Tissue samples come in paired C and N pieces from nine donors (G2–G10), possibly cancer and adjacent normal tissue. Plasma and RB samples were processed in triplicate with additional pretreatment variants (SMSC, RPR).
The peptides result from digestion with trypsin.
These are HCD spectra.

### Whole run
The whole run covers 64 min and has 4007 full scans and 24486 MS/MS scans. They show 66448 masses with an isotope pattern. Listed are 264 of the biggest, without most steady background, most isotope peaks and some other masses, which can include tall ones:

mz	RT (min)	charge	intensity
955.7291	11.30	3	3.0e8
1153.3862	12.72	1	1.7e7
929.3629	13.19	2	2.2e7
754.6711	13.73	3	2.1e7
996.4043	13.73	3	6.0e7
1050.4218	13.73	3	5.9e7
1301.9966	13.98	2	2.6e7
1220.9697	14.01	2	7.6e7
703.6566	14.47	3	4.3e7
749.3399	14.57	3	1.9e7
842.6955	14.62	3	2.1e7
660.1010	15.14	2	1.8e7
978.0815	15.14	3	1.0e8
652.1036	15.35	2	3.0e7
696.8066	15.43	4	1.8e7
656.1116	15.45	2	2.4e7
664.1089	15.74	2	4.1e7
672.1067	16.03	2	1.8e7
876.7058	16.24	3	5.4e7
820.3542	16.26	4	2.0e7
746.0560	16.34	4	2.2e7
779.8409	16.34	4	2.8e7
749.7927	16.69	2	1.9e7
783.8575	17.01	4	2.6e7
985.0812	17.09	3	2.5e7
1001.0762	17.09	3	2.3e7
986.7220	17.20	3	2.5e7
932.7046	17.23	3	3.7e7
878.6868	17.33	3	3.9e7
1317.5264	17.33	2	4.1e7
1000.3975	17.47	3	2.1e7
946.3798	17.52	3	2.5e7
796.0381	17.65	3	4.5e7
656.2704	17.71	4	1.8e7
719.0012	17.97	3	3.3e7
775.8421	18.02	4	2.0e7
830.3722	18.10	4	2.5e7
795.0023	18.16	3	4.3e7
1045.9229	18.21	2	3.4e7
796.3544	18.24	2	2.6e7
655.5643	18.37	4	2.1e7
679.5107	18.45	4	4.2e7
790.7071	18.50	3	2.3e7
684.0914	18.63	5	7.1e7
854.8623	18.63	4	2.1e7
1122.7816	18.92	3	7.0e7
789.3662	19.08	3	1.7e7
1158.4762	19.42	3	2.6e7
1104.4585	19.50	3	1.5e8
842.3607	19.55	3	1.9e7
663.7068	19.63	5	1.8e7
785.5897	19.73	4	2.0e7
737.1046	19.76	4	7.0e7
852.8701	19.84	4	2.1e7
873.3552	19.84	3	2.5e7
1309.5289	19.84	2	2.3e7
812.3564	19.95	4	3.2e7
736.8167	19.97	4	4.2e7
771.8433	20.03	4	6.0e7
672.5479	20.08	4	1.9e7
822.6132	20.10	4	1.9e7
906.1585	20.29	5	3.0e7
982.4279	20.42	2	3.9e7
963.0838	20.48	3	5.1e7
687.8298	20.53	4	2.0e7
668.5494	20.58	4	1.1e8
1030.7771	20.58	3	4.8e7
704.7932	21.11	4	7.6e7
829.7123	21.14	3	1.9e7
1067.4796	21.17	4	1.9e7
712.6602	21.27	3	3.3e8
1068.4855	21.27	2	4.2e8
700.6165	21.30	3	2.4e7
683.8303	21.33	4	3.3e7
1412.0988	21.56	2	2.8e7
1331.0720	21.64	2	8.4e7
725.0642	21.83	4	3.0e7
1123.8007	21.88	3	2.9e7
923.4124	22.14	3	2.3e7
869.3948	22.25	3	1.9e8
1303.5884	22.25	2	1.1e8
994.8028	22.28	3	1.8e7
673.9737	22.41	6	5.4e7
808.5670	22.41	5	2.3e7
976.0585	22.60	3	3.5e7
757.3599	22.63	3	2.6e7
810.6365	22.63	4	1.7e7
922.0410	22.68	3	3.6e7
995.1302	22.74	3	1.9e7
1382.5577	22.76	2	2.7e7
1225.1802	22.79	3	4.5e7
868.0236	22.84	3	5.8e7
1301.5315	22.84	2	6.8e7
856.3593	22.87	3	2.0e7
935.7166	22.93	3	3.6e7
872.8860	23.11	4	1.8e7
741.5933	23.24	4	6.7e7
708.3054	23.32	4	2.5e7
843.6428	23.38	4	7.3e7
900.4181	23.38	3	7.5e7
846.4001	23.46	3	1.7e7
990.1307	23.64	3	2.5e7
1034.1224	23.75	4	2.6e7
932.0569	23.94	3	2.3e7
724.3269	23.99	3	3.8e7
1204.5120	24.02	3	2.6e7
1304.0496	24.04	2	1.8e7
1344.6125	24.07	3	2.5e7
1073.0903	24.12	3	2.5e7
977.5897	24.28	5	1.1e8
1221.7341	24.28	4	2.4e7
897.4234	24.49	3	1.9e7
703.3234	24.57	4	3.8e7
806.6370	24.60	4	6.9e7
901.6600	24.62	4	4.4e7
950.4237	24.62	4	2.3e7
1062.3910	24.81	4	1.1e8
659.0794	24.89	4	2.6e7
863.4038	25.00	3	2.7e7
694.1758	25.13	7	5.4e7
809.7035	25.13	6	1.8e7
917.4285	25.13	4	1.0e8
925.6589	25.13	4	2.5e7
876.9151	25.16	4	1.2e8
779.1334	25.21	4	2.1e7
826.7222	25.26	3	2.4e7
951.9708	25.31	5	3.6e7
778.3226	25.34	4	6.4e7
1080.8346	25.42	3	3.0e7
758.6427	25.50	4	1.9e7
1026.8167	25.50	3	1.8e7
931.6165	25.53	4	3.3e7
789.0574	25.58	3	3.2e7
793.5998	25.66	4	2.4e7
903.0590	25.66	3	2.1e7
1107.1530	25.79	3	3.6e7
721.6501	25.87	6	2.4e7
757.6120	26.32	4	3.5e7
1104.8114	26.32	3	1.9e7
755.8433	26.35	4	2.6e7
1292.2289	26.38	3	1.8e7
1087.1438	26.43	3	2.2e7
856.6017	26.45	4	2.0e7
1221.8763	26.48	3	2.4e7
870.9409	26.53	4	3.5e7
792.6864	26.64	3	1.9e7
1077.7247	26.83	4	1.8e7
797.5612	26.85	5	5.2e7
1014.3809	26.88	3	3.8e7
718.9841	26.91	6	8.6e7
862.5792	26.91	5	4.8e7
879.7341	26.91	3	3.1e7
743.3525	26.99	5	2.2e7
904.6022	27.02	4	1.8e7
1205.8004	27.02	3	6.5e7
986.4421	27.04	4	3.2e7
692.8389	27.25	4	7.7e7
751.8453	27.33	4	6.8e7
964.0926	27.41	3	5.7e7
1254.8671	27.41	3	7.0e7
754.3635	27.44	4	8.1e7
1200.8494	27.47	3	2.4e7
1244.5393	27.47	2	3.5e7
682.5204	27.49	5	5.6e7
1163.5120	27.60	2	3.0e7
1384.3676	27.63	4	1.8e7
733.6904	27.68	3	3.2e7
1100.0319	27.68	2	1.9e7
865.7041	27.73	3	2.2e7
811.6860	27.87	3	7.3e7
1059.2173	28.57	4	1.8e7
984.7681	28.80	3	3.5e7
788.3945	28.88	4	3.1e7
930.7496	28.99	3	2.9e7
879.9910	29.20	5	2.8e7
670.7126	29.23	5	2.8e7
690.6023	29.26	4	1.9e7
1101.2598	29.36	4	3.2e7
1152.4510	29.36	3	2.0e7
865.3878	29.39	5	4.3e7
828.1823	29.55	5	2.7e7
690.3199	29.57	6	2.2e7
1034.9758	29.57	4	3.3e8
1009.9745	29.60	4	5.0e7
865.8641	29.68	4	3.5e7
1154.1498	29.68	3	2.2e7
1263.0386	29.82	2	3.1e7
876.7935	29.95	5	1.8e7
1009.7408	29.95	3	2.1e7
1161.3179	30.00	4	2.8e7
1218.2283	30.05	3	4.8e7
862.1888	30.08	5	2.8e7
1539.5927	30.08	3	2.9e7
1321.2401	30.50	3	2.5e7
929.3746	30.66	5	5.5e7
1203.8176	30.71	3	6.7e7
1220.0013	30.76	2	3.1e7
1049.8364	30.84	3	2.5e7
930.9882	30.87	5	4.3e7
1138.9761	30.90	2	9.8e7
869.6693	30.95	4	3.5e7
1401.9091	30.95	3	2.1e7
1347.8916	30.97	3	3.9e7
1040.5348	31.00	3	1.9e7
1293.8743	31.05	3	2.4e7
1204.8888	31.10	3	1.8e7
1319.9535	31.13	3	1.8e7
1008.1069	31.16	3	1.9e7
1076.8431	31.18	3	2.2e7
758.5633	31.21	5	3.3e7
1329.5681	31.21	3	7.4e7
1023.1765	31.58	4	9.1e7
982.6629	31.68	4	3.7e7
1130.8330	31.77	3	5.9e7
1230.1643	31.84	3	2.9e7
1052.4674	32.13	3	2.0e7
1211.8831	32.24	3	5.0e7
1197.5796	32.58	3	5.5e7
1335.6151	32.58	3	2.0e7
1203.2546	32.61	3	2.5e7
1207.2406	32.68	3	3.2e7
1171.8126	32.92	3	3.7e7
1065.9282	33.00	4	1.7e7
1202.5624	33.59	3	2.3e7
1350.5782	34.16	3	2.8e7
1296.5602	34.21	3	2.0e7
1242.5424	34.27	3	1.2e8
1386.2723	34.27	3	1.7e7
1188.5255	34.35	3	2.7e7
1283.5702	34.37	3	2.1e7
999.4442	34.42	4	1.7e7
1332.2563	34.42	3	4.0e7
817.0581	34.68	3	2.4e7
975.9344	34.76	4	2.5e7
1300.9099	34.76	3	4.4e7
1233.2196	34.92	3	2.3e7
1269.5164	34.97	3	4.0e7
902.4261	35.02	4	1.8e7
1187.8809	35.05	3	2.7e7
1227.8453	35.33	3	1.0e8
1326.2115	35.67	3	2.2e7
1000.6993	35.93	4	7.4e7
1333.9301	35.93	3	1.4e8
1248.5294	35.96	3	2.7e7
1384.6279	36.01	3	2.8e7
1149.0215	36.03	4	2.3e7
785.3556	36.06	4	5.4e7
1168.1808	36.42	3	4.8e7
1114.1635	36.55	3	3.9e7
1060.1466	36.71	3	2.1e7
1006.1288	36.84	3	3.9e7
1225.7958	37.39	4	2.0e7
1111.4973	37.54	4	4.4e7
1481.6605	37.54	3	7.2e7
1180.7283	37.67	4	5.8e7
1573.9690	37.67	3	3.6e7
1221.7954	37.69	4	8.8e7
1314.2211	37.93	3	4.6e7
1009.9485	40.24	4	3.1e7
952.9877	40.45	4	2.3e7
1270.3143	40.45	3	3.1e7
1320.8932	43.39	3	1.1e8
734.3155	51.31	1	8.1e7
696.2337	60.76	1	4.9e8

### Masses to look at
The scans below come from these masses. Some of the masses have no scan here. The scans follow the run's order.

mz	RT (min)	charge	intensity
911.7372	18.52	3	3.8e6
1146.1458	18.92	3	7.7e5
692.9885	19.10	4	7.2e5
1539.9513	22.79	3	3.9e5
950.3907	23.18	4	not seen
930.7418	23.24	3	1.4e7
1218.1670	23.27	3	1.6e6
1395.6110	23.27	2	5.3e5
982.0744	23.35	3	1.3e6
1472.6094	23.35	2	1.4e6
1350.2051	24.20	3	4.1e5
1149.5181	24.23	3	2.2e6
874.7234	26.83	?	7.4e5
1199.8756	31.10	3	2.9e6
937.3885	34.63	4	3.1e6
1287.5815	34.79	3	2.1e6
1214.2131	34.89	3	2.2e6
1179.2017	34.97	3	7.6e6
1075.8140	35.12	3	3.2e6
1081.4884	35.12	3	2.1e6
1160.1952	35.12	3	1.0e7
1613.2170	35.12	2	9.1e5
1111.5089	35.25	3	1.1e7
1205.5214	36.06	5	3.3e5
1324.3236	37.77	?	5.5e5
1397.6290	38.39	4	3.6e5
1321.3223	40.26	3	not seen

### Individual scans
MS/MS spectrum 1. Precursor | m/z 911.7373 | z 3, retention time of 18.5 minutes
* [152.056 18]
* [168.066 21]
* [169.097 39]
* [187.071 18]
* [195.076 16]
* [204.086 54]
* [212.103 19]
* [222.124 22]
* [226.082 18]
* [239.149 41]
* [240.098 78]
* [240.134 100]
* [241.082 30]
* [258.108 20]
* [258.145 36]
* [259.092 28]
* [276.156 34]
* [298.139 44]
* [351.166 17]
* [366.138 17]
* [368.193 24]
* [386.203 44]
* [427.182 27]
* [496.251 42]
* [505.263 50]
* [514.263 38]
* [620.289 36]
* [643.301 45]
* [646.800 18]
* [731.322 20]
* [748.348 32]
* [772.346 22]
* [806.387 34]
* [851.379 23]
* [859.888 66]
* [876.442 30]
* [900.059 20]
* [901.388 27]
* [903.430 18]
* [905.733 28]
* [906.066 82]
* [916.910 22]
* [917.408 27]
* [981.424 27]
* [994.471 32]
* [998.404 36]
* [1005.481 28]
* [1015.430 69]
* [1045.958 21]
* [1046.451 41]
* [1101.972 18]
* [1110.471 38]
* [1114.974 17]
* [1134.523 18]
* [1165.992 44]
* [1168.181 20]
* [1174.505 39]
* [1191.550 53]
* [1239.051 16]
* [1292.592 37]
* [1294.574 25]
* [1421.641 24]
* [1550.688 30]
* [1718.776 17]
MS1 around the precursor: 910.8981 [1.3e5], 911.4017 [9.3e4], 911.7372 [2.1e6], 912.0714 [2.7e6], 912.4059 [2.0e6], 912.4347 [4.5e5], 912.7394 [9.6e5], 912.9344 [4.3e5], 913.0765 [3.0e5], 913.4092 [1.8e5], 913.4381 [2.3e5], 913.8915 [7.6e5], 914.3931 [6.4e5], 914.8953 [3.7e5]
Candidate: [+42.0106]-SQKQEEENPAEETGEEKQDTQEK
Probability: 99%
Runners-up: nothing close
Peak annotations:
- internal PA, 169.097
- internal GE, 187.071
- internal NP, 212.103
- b2-H2O, 240.098
- b2-NH3, 241.082
- b2, 258.108
- y2-H2O, 258.145
- internal EE, 259.092
- y2, 276.156
- internal PAE, 298.139
- b3-H2O, 368.193
- b3, 386.203
- internal PAEE, 427.182
- b4-H2O, 496.251
- y4, 505.263
- b4, 514.263
- y5, 620.289
- b5, 643.301
- y11++, 646.800
- y6-NH3, 731.322
- y6, 748.348
- b6, 772.346
- y15-NH3++, 851.379
- y15++, 859.888
- y7, 876.442
- b7, 901.388
- precursor-H2O+++, 905.733
- precursor-NH3+++, 906.066
- y16++, 916.910
- y16++ isotope, 917.408
- y17++, 981.424
- b8-NH3, 998.404
- y8, 1005.481
- b8, 1015.430
- y18++, 1045.958
- y18++ isotope, 1046.451
- y19-NH3++, 1101.972
- y19++, 1110.471
- b19++, 1114.974
- y9, 1134.523
- y20-NH3++, 1165.992
- y20++, 1174.505
- y10, 1191.550
- y11, 1292.592
- y12, 1421.641
- y13, 1550.688
- y15, 1718.776

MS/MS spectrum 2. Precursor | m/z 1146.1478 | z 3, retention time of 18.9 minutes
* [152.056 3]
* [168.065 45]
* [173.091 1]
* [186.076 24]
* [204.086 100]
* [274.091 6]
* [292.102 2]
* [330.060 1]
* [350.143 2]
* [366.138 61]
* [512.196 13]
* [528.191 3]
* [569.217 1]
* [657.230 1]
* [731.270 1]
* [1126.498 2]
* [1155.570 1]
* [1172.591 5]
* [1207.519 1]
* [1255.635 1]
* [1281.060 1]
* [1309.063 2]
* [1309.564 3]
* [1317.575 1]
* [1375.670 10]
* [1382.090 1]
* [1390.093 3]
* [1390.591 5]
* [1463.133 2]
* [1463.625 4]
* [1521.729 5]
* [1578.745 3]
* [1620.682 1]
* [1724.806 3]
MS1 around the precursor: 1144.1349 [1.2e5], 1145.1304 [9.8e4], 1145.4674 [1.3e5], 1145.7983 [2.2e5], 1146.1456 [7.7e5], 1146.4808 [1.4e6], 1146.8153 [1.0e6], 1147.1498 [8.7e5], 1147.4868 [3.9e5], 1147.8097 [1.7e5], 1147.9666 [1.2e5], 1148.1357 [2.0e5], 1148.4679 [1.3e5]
Candidate: no reliable match

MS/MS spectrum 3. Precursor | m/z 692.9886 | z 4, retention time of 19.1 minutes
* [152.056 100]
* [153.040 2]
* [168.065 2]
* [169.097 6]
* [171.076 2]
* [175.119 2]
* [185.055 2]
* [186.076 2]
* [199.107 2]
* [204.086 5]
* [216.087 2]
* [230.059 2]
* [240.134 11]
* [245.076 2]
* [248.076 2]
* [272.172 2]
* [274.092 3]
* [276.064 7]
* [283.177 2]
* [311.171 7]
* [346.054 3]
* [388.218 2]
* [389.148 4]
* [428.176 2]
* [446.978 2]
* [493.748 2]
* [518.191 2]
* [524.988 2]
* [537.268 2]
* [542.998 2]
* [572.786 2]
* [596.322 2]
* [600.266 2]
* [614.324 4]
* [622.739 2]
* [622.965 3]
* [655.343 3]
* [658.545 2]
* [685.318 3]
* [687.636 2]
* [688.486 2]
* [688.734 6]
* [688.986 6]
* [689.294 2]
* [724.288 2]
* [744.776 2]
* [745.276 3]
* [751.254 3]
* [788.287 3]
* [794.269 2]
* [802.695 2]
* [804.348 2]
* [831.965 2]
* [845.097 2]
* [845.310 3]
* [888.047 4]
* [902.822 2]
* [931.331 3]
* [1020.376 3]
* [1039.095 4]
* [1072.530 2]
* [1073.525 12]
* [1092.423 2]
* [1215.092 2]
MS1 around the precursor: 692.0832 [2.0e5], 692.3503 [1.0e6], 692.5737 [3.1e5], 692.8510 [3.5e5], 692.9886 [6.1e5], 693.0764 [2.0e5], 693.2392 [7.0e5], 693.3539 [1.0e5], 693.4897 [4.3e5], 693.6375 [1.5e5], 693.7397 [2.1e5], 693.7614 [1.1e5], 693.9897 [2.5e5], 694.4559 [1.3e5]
Candidate: C[+57.0215]DLEDDC[+57.0215]GDNSDESHC[+57.0215]EMHQC[+57.0215]R
Probability: 99%
Runners-up: nothing close
Peak annotations:
- y1, 175.119
- b2, 276.064
- b3, 389.148
- b4, 518.191
- y4, 600.266
- y9++, 622.739
- precursor-H2O++++, 688.486
- precursor-NH3++++, 688.734
- precursor-NH3++++ isotope, 688.986
- y11++, 744.776
- y11++ isotope, 745.276
- y18+++, 751.254
- y12++, 788.287
- y19+++, 794.269
- y20+++, 831.965
- y13++, 845.310
- y14++, 902.822
- y15++, 931.331
- y7, 1020.376

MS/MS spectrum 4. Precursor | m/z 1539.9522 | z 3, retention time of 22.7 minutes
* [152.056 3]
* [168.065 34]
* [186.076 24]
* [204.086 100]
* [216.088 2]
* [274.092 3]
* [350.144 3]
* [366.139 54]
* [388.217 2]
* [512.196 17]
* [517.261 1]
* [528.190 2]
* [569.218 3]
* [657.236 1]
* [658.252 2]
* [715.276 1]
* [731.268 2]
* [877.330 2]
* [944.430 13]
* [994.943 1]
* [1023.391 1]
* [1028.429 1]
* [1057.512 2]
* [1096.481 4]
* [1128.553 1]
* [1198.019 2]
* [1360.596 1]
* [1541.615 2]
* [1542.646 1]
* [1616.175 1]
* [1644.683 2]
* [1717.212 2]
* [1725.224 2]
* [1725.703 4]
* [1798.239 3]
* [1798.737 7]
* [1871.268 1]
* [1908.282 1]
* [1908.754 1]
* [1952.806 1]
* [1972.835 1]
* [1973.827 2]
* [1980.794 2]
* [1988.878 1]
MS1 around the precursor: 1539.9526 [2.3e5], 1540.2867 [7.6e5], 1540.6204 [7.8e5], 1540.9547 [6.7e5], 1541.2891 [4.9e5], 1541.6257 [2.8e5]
Candidate: WNNTGC[+57.0215]QALPSQDEGPSK carrying about 2629 Da of N-glycan of unsettled composition
Probability: 90%
Runners-up: nothing close
Peak annotations:
- oxonium HexNAc-2H2O, 168.065
- oxonium HexNAc-H2O, 186.076
- oxonium HexNAc, 204.086
- oxonium HexHexNAc, 366.139
- y4, 388.217
- oxonium HexHexNAcFuc, 512.196
- y5, 517.261
- oxonium Hex2HexNAc, 528.190
- y9, 944.430
- Y0++, 994.943
- b9-NH3, 1028.429
- y10, 1057.512
- Y1++, 1096.481
- y11, 1128.553
- Y2++, 1198.019
- Y0, 1988.878

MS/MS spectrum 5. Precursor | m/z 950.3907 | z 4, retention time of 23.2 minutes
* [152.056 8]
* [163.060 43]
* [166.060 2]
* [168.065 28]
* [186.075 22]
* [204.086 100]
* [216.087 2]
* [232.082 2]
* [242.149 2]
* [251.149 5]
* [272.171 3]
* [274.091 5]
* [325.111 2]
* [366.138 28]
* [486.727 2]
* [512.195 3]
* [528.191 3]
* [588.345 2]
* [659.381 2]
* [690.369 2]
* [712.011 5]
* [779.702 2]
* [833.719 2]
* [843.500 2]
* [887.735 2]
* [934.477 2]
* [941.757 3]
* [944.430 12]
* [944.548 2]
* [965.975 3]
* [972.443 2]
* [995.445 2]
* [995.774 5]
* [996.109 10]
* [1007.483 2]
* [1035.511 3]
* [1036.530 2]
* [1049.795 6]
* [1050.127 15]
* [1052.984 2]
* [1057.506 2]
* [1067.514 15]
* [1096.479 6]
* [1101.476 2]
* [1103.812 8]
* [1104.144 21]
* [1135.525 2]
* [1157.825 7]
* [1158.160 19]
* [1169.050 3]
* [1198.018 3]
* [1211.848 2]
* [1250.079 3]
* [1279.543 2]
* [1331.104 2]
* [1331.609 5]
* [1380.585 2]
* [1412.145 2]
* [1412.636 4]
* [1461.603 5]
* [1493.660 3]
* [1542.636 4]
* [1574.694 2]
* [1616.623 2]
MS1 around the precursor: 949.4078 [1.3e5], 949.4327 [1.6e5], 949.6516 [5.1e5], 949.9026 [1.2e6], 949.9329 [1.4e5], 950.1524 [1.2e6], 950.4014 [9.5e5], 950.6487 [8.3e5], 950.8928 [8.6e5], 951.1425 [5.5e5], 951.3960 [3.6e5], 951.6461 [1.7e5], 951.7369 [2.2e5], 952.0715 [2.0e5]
Candidate: unknown

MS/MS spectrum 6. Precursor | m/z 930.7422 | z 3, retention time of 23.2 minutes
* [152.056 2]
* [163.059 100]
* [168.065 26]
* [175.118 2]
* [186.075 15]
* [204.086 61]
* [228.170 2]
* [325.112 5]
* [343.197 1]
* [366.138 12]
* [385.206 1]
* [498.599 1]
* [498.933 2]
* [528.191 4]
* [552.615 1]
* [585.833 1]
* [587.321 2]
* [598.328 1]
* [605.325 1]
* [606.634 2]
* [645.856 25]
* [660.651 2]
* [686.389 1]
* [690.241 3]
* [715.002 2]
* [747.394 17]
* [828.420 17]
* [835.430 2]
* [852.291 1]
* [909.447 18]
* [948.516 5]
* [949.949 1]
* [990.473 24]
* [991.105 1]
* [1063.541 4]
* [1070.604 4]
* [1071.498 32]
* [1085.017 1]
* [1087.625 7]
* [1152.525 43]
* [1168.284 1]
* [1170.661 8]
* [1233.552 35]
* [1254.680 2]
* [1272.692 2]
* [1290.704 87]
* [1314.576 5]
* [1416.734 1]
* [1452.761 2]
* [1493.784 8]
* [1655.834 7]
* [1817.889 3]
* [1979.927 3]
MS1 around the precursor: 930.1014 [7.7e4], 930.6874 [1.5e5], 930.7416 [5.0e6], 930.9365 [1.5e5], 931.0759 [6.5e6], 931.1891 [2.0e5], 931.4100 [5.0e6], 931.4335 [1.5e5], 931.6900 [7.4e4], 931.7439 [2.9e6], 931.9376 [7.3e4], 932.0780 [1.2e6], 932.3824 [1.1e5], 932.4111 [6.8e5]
Candidate: VKDLMVIN[+1702.5813]R
Probability: 90%
Runners-up: nothing close
Peak annotations:
- oxonium HexNAc-2H2O, 168.065
- y1, 175.118
- oxonium HexNAc-H2O, 186.075
- oxonium HexNAc, 204.086
- b2, 228.170
- b3, 343.197
- oxonium HexHexNAc, 366.138
- Y2+++, 498.599
- Y2+++ isotope, 498.933
- oxonium Hex2HexNAc, 528.191
- Y3+++, 552.615
- b5, 587.321
- Y4+++, 606.634
- Y1++, 645.856
- Y5+++, 660.651
- b6, 686.389
- Y2++, 747.394
- Y3++, 828.420
- Y4++, 909.447
- Y5++, 990.473
- Y0, 1087.625
- Y1, 1290.704
- Y2, 1493.784
- Y3, 1655.834
- Y4, 1817.889
- Y5, 1979.927

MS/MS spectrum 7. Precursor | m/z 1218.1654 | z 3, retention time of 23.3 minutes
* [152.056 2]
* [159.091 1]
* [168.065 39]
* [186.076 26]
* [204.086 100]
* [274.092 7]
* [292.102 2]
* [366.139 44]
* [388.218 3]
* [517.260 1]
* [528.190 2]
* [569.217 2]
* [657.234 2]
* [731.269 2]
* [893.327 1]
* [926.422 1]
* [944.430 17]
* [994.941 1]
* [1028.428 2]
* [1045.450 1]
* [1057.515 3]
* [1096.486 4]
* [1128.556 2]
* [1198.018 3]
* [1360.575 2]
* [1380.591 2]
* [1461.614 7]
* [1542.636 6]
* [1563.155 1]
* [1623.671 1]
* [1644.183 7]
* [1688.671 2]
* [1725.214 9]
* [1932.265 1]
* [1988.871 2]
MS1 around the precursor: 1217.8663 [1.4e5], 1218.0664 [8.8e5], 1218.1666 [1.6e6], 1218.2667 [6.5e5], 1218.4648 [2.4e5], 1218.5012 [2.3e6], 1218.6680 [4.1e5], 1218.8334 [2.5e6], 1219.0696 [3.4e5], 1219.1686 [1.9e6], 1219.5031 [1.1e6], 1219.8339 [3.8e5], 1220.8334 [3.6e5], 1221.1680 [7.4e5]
Candidate: WNNTGC[+57.0215]QALPSQDEGPSK carrying about 1664 Da of N-glycan of unsettled composition
Probability: 90%
Runners-up: nothing close
Peak annotations:
- imm W, 159.091
- oxonium HexNAc-2H2O, 168.065
- oxonium HexNAc-H2O, 186.076
- oxonium HexNAc, 204.086
- oxonium HexHexNAc, 366.139
- y4, 388.218
- y5, 517.260
- oxonium Hex2HexNAc, 528.190
- y9-H2O, 926.422
- y9, 944.430
- Y0++, 994.941
- b9-NH3, 1028.428
- b9, 1045.450
- y10, 1057.515
- Y1++, 1096.486
- y11, 1128.556
- Y2++, 1198.018
- Y0, 1988.871

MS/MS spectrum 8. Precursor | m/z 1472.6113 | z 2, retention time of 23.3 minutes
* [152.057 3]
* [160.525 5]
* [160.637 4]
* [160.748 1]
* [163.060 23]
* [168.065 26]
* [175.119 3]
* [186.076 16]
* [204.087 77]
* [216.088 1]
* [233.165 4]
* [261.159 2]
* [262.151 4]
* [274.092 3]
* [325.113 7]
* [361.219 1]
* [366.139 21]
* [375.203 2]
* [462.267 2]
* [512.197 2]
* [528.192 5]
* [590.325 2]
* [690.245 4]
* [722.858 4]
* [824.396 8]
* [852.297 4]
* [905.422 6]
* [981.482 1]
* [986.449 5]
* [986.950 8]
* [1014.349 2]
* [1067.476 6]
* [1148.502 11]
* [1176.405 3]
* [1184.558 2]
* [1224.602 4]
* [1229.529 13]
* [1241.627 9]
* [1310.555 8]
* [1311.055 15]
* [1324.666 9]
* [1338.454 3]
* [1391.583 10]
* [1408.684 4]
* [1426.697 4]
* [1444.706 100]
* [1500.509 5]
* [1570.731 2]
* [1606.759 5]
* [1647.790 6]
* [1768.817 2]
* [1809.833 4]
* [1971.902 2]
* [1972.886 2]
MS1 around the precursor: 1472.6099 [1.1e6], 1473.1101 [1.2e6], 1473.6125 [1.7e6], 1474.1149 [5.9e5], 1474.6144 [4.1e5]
Candidate: FINYNQTVSR, glycosylated (about 1703 Da of glycan, composition uncertain)
Probability: 90%
Runners-up: nothing close
Peak annotations:
- oxonium HexNAc-2H2O, 168.065
- y1, 175.119
- oxonium HexNAc-H2O, 186.076
- oxonium HexNAc, 204.087
- a2, 233.165
- b2, 261.159
- y2, 262.151
- y3, 361.219
- oxonium HexHexNAc, 366.139
- b3, 375.203
- y4, 462.267
- oxonium Hex2HexNAc, 528.192
- y5, 590.325
- Y1++, 722.858
- Y2++, 824.396
- Y3++, 905.422
- y8, 981.482
- Y4++, 986.449
- Y4++ isotope, 986.950
- Y5++, 1067.476
- Y0, 1241.627
- Y1, 1444.706
- Y2, 1647.790
- Y3, 1809.833
- Y4, 1971.902

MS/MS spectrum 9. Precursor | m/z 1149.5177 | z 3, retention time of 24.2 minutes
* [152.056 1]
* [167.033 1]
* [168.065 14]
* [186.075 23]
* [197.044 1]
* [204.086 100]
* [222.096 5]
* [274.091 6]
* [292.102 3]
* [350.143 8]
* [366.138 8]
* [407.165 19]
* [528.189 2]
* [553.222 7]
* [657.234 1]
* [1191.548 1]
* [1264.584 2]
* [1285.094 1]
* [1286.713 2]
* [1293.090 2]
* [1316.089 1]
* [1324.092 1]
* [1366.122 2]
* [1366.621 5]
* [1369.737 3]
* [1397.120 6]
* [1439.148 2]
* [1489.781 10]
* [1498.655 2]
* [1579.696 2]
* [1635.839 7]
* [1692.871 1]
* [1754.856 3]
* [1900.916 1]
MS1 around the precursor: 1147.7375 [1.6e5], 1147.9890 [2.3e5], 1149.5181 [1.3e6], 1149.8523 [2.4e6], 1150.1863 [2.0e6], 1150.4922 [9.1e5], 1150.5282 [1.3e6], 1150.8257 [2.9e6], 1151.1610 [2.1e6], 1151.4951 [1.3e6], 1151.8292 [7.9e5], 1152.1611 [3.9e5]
Candidate: no peptide assigned

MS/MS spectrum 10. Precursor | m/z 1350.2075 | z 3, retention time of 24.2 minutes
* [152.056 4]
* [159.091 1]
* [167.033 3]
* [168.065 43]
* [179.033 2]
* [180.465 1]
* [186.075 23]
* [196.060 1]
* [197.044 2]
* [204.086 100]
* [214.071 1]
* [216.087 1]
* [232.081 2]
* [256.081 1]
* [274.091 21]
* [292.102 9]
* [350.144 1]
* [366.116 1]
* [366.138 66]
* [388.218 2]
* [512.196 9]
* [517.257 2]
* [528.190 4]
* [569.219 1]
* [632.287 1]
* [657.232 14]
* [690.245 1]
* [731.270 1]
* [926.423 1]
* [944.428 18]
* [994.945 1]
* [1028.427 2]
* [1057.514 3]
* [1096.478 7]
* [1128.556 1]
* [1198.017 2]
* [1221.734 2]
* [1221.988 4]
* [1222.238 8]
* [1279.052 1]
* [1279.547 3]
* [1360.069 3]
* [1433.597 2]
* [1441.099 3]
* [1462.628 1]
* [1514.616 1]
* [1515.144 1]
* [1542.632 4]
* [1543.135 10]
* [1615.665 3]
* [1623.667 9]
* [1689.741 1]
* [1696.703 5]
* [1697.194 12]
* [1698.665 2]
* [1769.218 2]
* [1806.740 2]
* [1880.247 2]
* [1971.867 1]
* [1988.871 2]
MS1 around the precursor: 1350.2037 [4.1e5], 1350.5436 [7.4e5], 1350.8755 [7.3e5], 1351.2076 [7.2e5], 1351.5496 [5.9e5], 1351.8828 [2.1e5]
Candidate: WN[+2059.7349]NTGC[+57.0215]QALPSQDEGPSK
Probability: 90%
Runners-up: nothing close
Peak annotations:
- imm W, 159.091
- oxonium HexNAc-2H2O, 168.065
- oxonium HexNAc-H2O, 186.075
- oxonium HexNAc, 204.086
- oxonium NeuAc-H2O, 274.091
- oxonium NeuAc, 292.102
- oxonium HexHexNAc, 366.138
- y4, 388.218
- oxonium HexHexNAcFuc, 512.196
- y5, 517.257
- oxonium Hex2HexNAc, 528.190
- y6, 632.287
- oxonium HexHexNAcNeuAc, 657.232
- y9-H2O, 926.423
- y9, 944.428
- Y0++, 994.945
- b9-NH3, 1028.427
- y10, 1057.514
- Y1++, 1096.478
- y11, 1128.556
- Y2++, 1198.017
- Y3++, 1279.052
- Y3++ isotope, 1279.547
- Y4++, 1360.069
- Y5++, 1441.099
- Y0, 1988.871

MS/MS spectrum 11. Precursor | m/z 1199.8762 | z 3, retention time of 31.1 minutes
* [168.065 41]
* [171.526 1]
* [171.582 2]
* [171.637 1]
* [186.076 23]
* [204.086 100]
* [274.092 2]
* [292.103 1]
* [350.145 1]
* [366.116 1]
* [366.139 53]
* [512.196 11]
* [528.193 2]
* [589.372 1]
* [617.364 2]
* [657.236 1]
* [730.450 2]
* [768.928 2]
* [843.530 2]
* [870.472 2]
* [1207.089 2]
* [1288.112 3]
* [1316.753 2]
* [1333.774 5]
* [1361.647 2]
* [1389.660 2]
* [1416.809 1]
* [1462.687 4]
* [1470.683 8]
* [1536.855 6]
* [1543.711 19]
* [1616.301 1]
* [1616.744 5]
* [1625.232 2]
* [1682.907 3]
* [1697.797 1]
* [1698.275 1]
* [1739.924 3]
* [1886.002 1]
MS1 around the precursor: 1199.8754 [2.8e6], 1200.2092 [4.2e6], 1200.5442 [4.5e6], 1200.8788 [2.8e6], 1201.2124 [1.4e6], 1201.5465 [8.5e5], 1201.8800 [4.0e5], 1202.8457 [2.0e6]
Candidate: KLDFIILN[+2262.8143]ETK as its M+1 isotope
Probability: 90%
Runners-up: nothing close
Peak annotations:
- oxonium HexNAc-2H2O, 168.065
- oxonium HexNAc-H2O, 186.076
- oxonium HexNAc, 204.086
- oxonium NeuAc-H2O, 274.092
- oxonium NeuAc, 292.103
- oxonium HexHexNAc, 366.139
- oxonium HexHexNAcFuc, 512.196
- oxonium Hex2HexNAc, 528.193
- a5, 589.372
- b5, 617.364
- oxonium HexHexNAcNeuAc, 657.236
- b6, 730.450
- Y1++, 768.928
- b7, 843.530
- Y2++, 870.472
- Y0, 1333.774
- Y1, 1536.855
- Y1+Fuc, 1682.907
- Y2, 1739.924
- Y2+Fuc, 1886.002

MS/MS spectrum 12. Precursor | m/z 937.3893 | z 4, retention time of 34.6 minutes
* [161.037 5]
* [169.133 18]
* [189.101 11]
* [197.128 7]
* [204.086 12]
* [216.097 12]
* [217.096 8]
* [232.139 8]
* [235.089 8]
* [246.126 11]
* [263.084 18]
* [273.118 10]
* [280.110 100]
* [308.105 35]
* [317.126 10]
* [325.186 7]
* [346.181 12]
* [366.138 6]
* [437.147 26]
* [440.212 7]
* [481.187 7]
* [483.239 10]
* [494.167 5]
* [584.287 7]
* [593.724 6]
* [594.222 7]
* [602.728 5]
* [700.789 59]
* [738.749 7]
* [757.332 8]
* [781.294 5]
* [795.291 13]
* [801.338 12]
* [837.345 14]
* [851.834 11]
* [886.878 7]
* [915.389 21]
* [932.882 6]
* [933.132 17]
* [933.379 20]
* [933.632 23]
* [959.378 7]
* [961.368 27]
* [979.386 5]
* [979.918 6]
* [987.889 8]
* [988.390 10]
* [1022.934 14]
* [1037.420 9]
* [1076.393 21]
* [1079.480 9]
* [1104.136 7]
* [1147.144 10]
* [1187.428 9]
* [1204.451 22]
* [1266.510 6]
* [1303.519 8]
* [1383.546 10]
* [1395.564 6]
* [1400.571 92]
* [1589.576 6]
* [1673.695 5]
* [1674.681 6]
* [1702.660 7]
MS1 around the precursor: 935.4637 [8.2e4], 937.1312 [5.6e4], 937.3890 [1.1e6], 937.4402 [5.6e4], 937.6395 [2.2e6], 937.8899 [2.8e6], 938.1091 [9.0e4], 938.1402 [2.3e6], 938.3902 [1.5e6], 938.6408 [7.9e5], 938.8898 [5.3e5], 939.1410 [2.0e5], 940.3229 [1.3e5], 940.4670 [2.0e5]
Candidate: C[+57.0215]FEGC[+57.0215]EC[+57.0215]DDRFLLSQGVC[+57.0215]IPVQDC[+57.0215]GC[+57.0215]THNGR
Probability: 99%
Runners-up: nothing close
Peak annotations:
- internal PV-CO, 169.133
- internal PV, 197.128
- internal SQ, 216.097
- y2, 232.139
- internal SQG, 273.118
- a2, 280.110
- b2, 308.105
- internal GVC[+57.0215], 317.126
- internal PVQ, 325.186
- y3, 346.181
- b3, 437.147
- internal PVQD, 440.212
- y8++, 481.187
- y4, 483.239
- b4, 494.167
- y5, 584.287
- y10-H2O++, 593.724
- y10-NH3++, 594.222
- y10++, 602.728
- y12++, 700.789
- b11++, 738.749
- y13++, 757.332
- b12++, 795.291
- y7, 801.338
- y14++, 837.345
- b13++, 851.834
- y15++, 886.878
- y16++, 915.389
- precursor-H2O++++, 932.882
- precursor-NH3++++, 933.132
- precursor-NH3++++ isotope, 933.379
- precursor-NH3++++ 2nd isotope, 933.632
- b15++, 959.378
- y8, 961.368
- b16++, 987.889
- b16++ isotope, 988.390
- y18++, 1022.934
- b17++, 1037.420
- y9, 1076.393
- y19++, 1079.480
- y28+++, 1104.136
- y29+++, 1147.144
- y10-NH3, 1187.428
- y10, 1204.451
- y11, 1303.519
- y12-NH3, 1383.546
- y12, 1400.571
- b12, 1589.576
- y14, 1673.695
- b13, 1702.660

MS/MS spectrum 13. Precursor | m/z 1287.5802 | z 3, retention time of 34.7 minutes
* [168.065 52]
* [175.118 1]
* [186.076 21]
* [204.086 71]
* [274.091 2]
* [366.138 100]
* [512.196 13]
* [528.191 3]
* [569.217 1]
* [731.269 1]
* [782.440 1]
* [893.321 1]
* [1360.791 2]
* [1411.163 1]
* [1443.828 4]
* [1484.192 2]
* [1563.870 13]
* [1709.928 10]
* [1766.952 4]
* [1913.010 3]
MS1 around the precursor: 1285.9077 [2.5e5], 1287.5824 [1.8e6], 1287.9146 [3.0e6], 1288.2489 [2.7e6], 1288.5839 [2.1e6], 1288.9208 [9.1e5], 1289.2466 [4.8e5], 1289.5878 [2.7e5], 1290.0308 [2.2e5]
Candidate: no peptide assigned

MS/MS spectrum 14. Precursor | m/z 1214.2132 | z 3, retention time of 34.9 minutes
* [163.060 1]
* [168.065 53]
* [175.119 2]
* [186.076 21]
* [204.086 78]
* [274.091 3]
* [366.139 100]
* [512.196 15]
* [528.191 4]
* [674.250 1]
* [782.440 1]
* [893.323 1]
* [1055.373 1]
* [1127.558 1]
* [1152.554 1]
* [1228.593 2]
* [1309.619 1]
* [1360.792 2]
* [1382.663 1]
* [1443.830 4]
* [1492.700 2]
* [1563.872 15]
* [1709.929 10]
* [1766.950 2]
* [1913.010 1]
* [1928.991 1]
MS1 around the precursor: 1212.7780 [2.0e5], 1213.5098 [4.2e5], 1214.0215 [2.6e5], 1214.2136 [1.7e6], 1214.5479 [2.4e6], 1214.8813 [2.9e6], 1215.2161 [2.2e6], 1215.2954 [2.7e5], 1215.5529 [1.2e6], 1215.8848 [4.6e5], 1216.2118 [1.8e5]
Candidate: no reliable match

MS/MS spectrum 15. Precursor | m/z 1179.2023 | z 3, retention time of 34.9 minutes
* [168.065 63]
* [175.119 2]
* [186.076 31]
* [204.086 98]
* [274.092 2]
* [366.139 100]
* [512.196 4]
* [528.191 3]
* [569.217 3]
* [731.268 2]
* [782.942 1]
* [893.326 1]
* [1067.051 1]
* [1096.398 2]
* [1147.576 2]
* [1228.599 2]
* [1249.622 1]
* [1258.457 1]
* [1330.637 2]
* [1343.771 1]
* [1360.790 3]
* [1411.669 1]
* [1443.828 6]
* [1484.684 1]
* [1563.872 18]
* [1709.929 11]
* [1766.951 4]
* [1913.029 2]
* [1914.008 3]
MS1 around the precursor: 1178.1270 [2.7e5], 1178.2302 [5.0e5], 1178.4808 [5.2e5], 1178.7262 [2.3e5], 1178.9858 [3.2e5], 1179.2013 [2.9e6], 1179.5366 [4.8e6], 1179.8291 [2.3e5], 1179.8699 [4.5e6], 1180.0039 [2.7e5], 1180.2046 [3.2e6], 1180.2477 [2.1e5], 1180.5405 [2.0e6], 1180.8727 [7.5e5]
Candidate: unknown

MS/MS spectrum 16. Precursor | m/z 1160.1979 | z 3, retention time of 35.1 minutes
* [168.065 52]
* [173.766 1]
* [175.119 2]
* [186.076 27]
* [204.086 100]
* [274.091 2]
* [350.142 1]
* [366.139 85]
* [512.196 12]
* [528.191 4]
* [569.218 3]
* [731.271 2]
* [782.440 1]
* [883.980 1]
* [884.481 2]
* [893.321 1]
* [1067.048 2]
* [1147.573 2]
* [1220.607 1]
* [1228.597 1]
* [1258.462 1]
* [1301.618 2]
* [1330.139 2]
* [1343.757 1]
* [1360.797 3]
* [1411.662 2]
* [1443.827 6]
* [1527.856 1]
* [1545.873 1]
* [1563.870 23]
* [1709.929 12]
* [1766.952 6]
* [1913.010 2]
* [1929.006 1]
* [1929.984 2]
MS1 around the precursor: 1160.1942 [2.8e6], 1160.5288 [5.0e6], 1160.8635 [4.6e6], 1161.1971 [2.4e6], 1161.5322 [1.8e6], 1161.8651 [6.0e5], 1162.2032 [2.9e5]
Candidate: no confident match

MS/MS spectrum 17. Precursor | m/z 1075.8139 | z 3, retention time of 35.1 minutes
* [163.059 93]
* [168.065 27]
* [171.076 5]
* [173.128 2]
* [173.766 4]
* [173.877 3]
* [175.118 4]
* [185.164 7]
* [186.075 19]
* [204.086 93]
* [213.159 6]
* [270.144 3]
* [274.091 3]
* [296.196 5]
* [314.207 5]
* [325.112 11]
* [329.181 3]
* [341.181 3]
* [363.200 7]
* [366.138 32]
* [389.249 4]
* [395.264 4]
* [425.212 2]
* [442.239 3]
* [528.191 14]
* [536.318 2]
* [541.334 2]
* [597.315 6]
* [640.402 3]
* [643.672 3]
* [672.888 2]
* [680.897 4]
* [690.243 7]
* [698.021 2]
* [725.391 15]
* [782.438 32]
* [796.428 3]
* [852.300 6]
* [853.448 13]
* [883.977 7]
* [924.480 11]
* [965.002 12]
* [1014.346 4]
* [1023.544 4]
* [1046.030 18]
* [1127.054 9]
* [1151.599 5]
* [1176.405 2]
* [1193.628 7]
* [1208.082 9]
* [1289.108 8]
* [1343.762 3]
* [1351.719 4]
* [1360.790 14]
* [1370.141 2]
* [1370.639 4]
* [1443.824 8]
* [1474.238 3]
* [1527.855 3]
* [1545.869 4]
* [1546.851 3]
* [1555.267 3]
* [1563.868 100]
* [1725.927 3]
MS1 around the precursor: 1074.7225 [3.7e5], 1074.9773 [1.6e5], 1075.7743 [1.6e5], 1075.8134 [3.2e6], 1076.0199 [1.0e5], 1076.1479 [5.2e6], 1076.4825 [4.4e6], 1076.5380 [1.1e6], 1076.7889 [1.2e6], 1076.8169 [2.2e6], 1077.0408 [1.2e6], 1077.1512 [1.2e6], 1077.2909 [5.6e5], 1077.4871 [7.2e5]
Candidate: VITVQVANFTLR plus an N-glycan near 1865 Da; its composition is open
Probability: 90%
Runners-up: nothing close
Peak annotations:
- oxonium HexNAc-2H2O, 168.065
- y1, 175.118
- a2, 185.164
- oxonium HexNAc-H2O, 186.075
- oxonium HexNAc, 204.086
- b2, 213.159
- b3-H2O, 296.196
- b3, 314.207
- internal TVQ, 329.181
- oxonium HexHexNAc, 366.138
- y3, 389.249
- b4-H2O, 395.264
- oxonium Hex2HexNAc, 528.191
- y4, 536.318
- b5, 541.334
- b6, 640.402
- Y3+++, 643.672
- Y0++, 680.897
- Y1++, 782.438
- Y2++, 883.977
- Y3++, 965.002
- Y4++, 1046.030
- Y5++, 1127.054
- Y0, 1360.790
- Y1, 1563.868

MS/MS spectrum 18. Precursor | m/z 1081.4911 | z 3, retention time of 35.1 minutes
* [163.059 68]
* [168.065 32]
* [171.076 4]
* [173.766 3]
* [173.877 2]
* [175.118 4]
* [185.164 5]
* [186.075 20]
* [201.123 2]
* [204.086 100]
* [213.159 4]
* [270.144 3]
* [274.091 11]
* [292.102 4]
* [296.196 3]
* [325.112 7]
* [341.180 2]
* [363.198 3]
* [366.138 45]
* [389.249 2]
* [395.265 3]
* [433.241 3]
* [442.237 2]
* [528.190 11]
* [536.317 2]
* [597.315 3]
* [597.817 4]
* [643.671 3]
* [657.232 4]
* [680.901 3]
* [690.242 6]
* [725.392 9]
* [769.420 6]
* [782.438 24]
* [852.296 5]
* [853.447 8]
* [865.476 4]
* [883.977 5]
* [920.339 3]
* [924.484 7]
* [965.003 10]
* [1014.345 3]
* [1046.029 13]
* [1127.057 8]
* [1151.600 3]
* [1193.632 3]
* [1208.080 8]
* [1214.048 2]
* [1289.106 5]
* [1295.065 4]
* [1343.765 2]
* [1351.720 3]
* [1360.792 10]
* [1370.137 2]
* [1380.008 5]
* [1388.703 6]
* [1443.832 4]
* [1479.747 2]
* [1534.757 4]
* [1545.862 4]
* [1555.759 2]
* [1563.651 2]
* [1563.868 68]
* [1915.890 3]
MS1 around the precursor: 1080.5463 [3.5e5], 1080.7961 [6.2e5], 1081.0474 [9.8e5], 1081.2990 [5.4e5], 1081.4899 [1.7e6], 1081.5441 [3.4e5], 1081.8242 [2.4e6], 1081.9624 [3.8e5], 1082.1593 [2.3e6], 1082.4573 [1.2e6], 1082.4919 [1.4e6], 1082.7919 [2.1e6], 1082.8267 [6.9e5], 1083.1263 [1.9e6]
Candidate: VITVQVANFTLR carrying about 1882 Da of N-glycan of unsettled composition
Probability: 90%
Runners-up: nothing close
Peak annotations:
- oxonium HexNAc-2H2O, 168.065
- y1, 175.118
- a2, 185.164
- oxonium HexNAc-H2O, 186.075
- internal TV, 201.123
- oxonium HexNAc, 204.086
- b2, 213.159
- oxonium NeuAc-H2O, 274.091
- oxonium NeuAc, 292.102
- b3-H2O, 296.196
- oxonium HexHexNAc, 366.138
- y3, 389.249
- b4-H2O, 395.265
- oxonium Hex2HexNAc, 528.190
- y4, 536.317
- Y3+++, 643.671
- oxonium HexHexNAcNeuAc, 657.232
- Y0++, 680.901
- Y1++, 782.438
- Y2++, 883.977
- Y3++, 965.003
- Y4++, 1046.029
- Y5++, 1127.057
- Y0, 1360.792
- Y1, 1563.868

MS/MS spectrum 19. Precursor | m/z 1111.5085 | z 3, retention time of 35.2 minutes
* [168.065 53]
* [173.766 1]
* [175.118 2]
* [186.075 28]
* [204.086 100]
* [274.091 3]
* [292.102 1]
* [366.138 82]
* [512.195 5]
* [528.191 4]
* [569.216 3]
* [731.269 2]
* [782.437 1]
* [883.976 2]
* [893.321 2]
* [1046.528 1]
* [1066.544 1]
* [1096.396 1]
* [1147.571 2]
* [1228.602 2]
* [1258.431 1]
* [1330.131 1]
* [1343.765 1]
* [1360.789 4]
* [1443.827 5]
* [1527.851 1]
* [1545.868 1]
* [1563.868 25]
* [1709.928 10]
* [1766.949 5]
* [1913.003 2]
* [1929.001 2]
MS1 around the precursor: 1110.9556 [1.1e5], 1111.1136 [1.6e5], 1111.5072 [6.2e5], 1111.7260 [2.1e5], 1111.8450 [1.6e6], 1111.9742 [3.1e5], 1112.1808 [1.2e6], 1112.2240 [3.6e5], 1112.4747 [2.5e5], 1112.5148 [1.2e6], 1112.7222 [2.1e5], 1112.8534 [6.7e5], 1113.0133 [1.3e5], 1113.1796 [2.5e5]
Candidate: no confident match

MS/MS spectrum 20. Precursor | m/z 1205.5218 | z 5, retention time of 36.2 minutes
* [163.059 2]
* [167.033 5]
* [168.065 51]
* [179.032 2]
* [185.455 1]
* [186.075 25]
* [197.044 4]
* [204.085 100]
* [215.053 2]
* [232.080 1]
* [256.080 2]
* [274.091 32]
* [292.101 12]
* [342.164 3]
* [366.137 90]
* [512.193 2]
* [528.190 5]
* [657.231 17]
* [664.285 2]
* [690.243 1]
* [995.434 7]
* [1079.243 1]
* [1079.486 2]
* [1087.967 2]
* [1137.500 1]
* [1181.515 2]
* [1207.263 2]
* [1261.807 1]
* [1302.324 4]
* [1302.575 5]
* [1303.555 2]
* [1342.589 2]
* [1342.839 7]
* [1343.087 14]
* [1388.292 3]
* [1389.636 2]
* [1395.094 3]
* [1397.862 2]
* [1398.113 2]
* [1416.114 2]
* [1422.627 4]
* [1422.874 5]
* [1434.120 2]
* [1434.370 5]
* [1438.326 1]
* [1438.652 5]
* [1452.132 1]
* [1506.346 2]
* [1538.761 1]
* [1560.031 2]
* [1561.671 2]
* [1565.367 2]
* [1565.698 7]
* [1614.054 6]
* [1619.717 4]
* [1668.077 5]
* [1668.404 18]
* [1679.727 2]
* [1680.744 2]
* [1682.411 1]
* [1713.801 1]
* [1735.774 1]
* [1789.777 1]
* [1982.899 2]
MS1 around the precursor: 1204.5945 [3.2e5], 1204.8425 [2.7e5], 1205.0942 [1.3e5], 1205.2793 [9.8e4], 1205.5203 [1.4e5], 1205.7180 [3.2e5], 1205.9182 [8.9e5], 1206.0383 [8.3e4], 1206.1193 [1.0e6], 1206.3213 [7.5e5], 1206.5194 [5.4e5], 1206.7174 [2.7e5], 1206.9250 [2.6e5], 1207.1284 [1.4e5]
Candidate: KGN[+2059.7349]TTLNSFVIPSESDVPTHC[+57.0215]PSQWWPYAGHC[+57.0215]YK
Probability: 90%
Runners-up: nothing close
Peak annotations:
- oxonium HexNAc-2H2O, 168.065
- oxonium HexNAc-H2O, 186.075
- oxonium HexNAc, 204.085
- oxonium NeuAc-H2O, 274.091
- oxonium NeuAc, 292.101
- oxonium HexHexNAc, 366.137
- oxonium HexHexNAcFuc, 512.193
- oxonium Hex2HexNAc, 528.190
- oxonium HexHexNAcNeuAc, 657.231
- y5, 664.285
- y8, 995.434
- y17++, 1087.967
- y18++, 1137.500
- y9, 1181.515
- Y1+++, 1389.636
- y23++, 1395.094
- Y1+Fuc+++, 1438.326
- Y1+Fuc+++ isotope, 1438.652
- Y4+++, 1565.367
- y26-H2O++, 1565.698
- y13, 1679.727
- y13 isotope, 1680.744

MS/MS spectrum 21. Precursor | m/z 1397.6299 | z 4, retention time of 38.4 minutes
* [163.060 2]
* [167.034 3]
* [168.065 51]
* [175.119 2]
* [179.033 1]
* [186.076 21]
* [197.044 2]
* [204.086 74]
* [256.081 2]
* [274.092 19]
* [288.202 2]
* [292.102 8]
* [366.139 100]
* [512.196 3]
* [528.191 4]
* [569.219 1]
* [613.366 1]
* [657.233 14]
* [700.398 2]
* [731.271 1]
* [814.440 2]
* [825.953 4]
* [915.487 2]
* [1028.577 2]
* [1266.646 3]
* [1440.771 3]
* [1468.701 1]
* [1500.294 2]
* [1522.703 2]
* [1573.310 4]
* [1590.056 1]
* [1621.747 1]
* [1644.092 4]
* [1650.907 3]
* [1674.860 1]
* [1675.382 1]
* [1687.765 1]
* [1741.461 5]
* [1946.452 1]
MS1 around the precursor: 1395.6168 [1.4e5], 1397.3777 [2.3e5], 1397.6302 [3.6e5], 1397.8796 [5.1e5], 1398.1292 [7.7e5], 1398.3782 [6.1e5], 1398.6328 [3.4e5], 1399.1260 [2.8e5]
Candidate: RSN[+2789.9993]YTPITNVPPEVTVLTNSPVELR as its M+1 isotope
Probability: 90%
Runners-up: nothing close
Peak annotations:
- oxonium HexNAc-2H2O, 168.065
- y1, 175.119
- oxonium HexNAc-H2O, 186.076
- oxonium HexNAc, 204.086
- oxonium NeuAc-H2O, 274.092
- y2, 288.202
- oxonium NeuAc, 292.102
- oxonium HexHexNAc, 366.139
- oxonium HexHexNAcFuc, 512.196
- oxonium Hex2HexNAc, 528.191
- y5, 613.366
- oxonium HexHexNAcNeuAc, 657.233
- y6, 700.398
- y7, 814.440
- y15++, 825.953
- y8, 915.487
- y9, 1028.577
- Y1++, 1500.294
- Y1+Fuc++, 1573.310
- y15, 1650.907
- Y2+Fuc++, 1674.860

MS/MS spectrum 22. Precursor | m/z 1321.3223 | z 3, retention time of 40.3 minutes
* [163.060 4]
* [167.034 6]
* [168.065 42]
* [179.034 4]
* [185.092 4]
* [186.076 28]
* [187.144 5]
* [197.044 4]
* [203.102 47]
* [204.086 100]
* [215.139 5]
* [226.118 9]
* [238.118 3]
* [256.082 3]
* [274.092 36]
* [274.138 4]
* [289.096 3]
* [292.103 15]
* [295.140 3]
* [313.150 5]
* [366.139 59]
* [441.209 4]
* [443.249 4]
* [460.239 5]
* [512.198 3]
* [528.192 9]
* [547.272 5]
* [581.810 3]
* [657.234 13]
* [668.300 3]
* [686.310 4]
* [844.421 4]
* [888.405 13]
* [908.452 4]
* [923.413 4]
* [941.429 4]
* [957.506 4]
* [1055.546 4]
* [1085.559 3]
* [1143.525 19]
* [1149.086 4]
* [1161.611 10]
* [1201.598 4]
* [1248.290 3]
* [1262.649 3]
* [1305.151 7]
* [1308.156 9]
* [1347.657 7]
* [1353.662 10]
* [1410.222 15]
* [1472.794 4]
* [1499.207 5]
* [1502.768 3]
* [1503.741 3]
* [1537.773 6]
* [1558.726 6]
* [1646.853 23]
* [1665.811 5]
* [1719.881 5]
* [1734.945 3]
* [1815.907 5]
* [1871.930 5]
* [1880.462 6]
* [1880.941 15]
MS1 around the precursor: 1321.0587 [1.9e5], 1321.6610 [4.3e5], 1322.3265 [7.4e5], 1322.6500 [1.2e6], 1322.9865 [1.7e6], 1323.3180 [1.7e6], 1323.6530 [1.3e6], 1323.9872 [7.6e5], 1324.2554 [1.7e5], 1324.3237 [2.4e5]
Candidate: TLLDLC[+57.0215]QIQDFPSQRPPVSTPSQPLPSAPQSQSSAPS
Probability: 90%
Runners-up: nothing close
Peak annotations:
- y2-H2O, 185.092
- a2, 187.144
- y2, 203.102
- b2, 215.139
- y3, 274.138
- internal PSQ-H2O, 295.140
- internal PSQ, 313.150
- internal PQSQ, 441.209
- b4, 443.249
- b7, 844.421
- y9, 888.405
- b15++, 908.452
- y10-H2O, 941.429
- b8, 957.506
- b9, 1085.559
- y12, 1143.525
- b20++, 1149.086
- b23++, 1305.151
- y26++, 1308.156
- b11, 1347.657
- y14, 1353.662
- b25++, 1410.222
- b28++, 1537.773
- y17, 1665.811
- b15, 1815.907
- b35-NH3++, 1871.930

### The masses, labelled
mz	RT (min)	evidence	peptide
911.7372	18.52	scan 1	[+42.0106]-SQKQEEENPAEETGEEKQDTQEK
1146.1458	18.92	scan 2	unknown
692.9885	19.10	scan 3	C[+57.0215]DLEDDC[+57.0215]GDNSDESHC[+57.0215]EMHQC[+57.0215]R
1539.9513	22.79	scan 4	WNNTGC[+57.0215]QALPSQDEGPSK with an N-glycan of about 2629 Da, composition not settled
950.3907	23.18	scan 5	unknown
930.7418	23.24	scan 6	VKDLMVIN[+1702.5813]R
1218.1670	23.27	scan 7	WNNTGC[+57.0215]QALPSQDEGPSK plus an N-glycan near 1664 Da; its composition is open
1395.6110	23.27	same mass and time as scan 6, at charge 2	VKDLMVIN[+1702.5813]R
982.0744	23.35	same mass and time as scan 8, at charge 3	FINYNQTVSR with an N-glycan of about 1703 Da, composition not settled
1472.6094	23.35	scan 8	FINYNQTVSR carrying about 1703 Da of N-glycan of unsettled composition
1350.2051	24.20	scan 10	WN[+2059.7349]NTGC[+57.0215]QALPSQDEGPSK
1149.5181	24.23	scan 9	unknown
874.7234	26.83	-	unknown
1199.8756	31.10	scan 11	KLDFIILN[+2262.8143]ETK as its M+1 isotope
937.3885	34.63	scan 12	C[+57.0215]FEGC[+57.0215]EC[+57.0215]DDRFLLSQGVC[+57.0215]IPVQDC[+57.0215]GC[+57.0215]THNGR
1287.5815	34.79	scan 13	unknown
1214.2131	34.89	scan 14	unknown
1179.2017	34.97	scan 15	unknown
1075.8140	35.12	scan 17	VITVQVANFTLR carrying about 1865 Da of N-glycan of unsettled composition
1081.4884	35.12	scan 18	VITVQVANFTLR, glycosylated (about 1882 Da of glycan, composition uncertain)
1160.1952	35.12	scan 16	unknown
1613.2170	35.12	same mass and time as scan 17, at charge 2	VITVQVANFTLR, glycosylated (about 1865 Da of glycan, composition uncertain)
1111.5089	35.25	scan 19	unknown
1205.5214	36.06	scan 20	KGN[+2059.7349]TTLNSFVIPSESDVPTHC[+57.0215]PSQWWPYAGHC[+57.0215]YK
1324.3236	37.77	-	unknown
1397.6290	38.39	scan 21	RSN[+2789.9993]YTPITNVPPEVTVLTNSPVELR as its M+1 isotope
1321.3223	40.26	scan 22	TLLDLC[+57.0215]QIQDFPSQRPPVSTPSQPLPSAPQSQSSAPS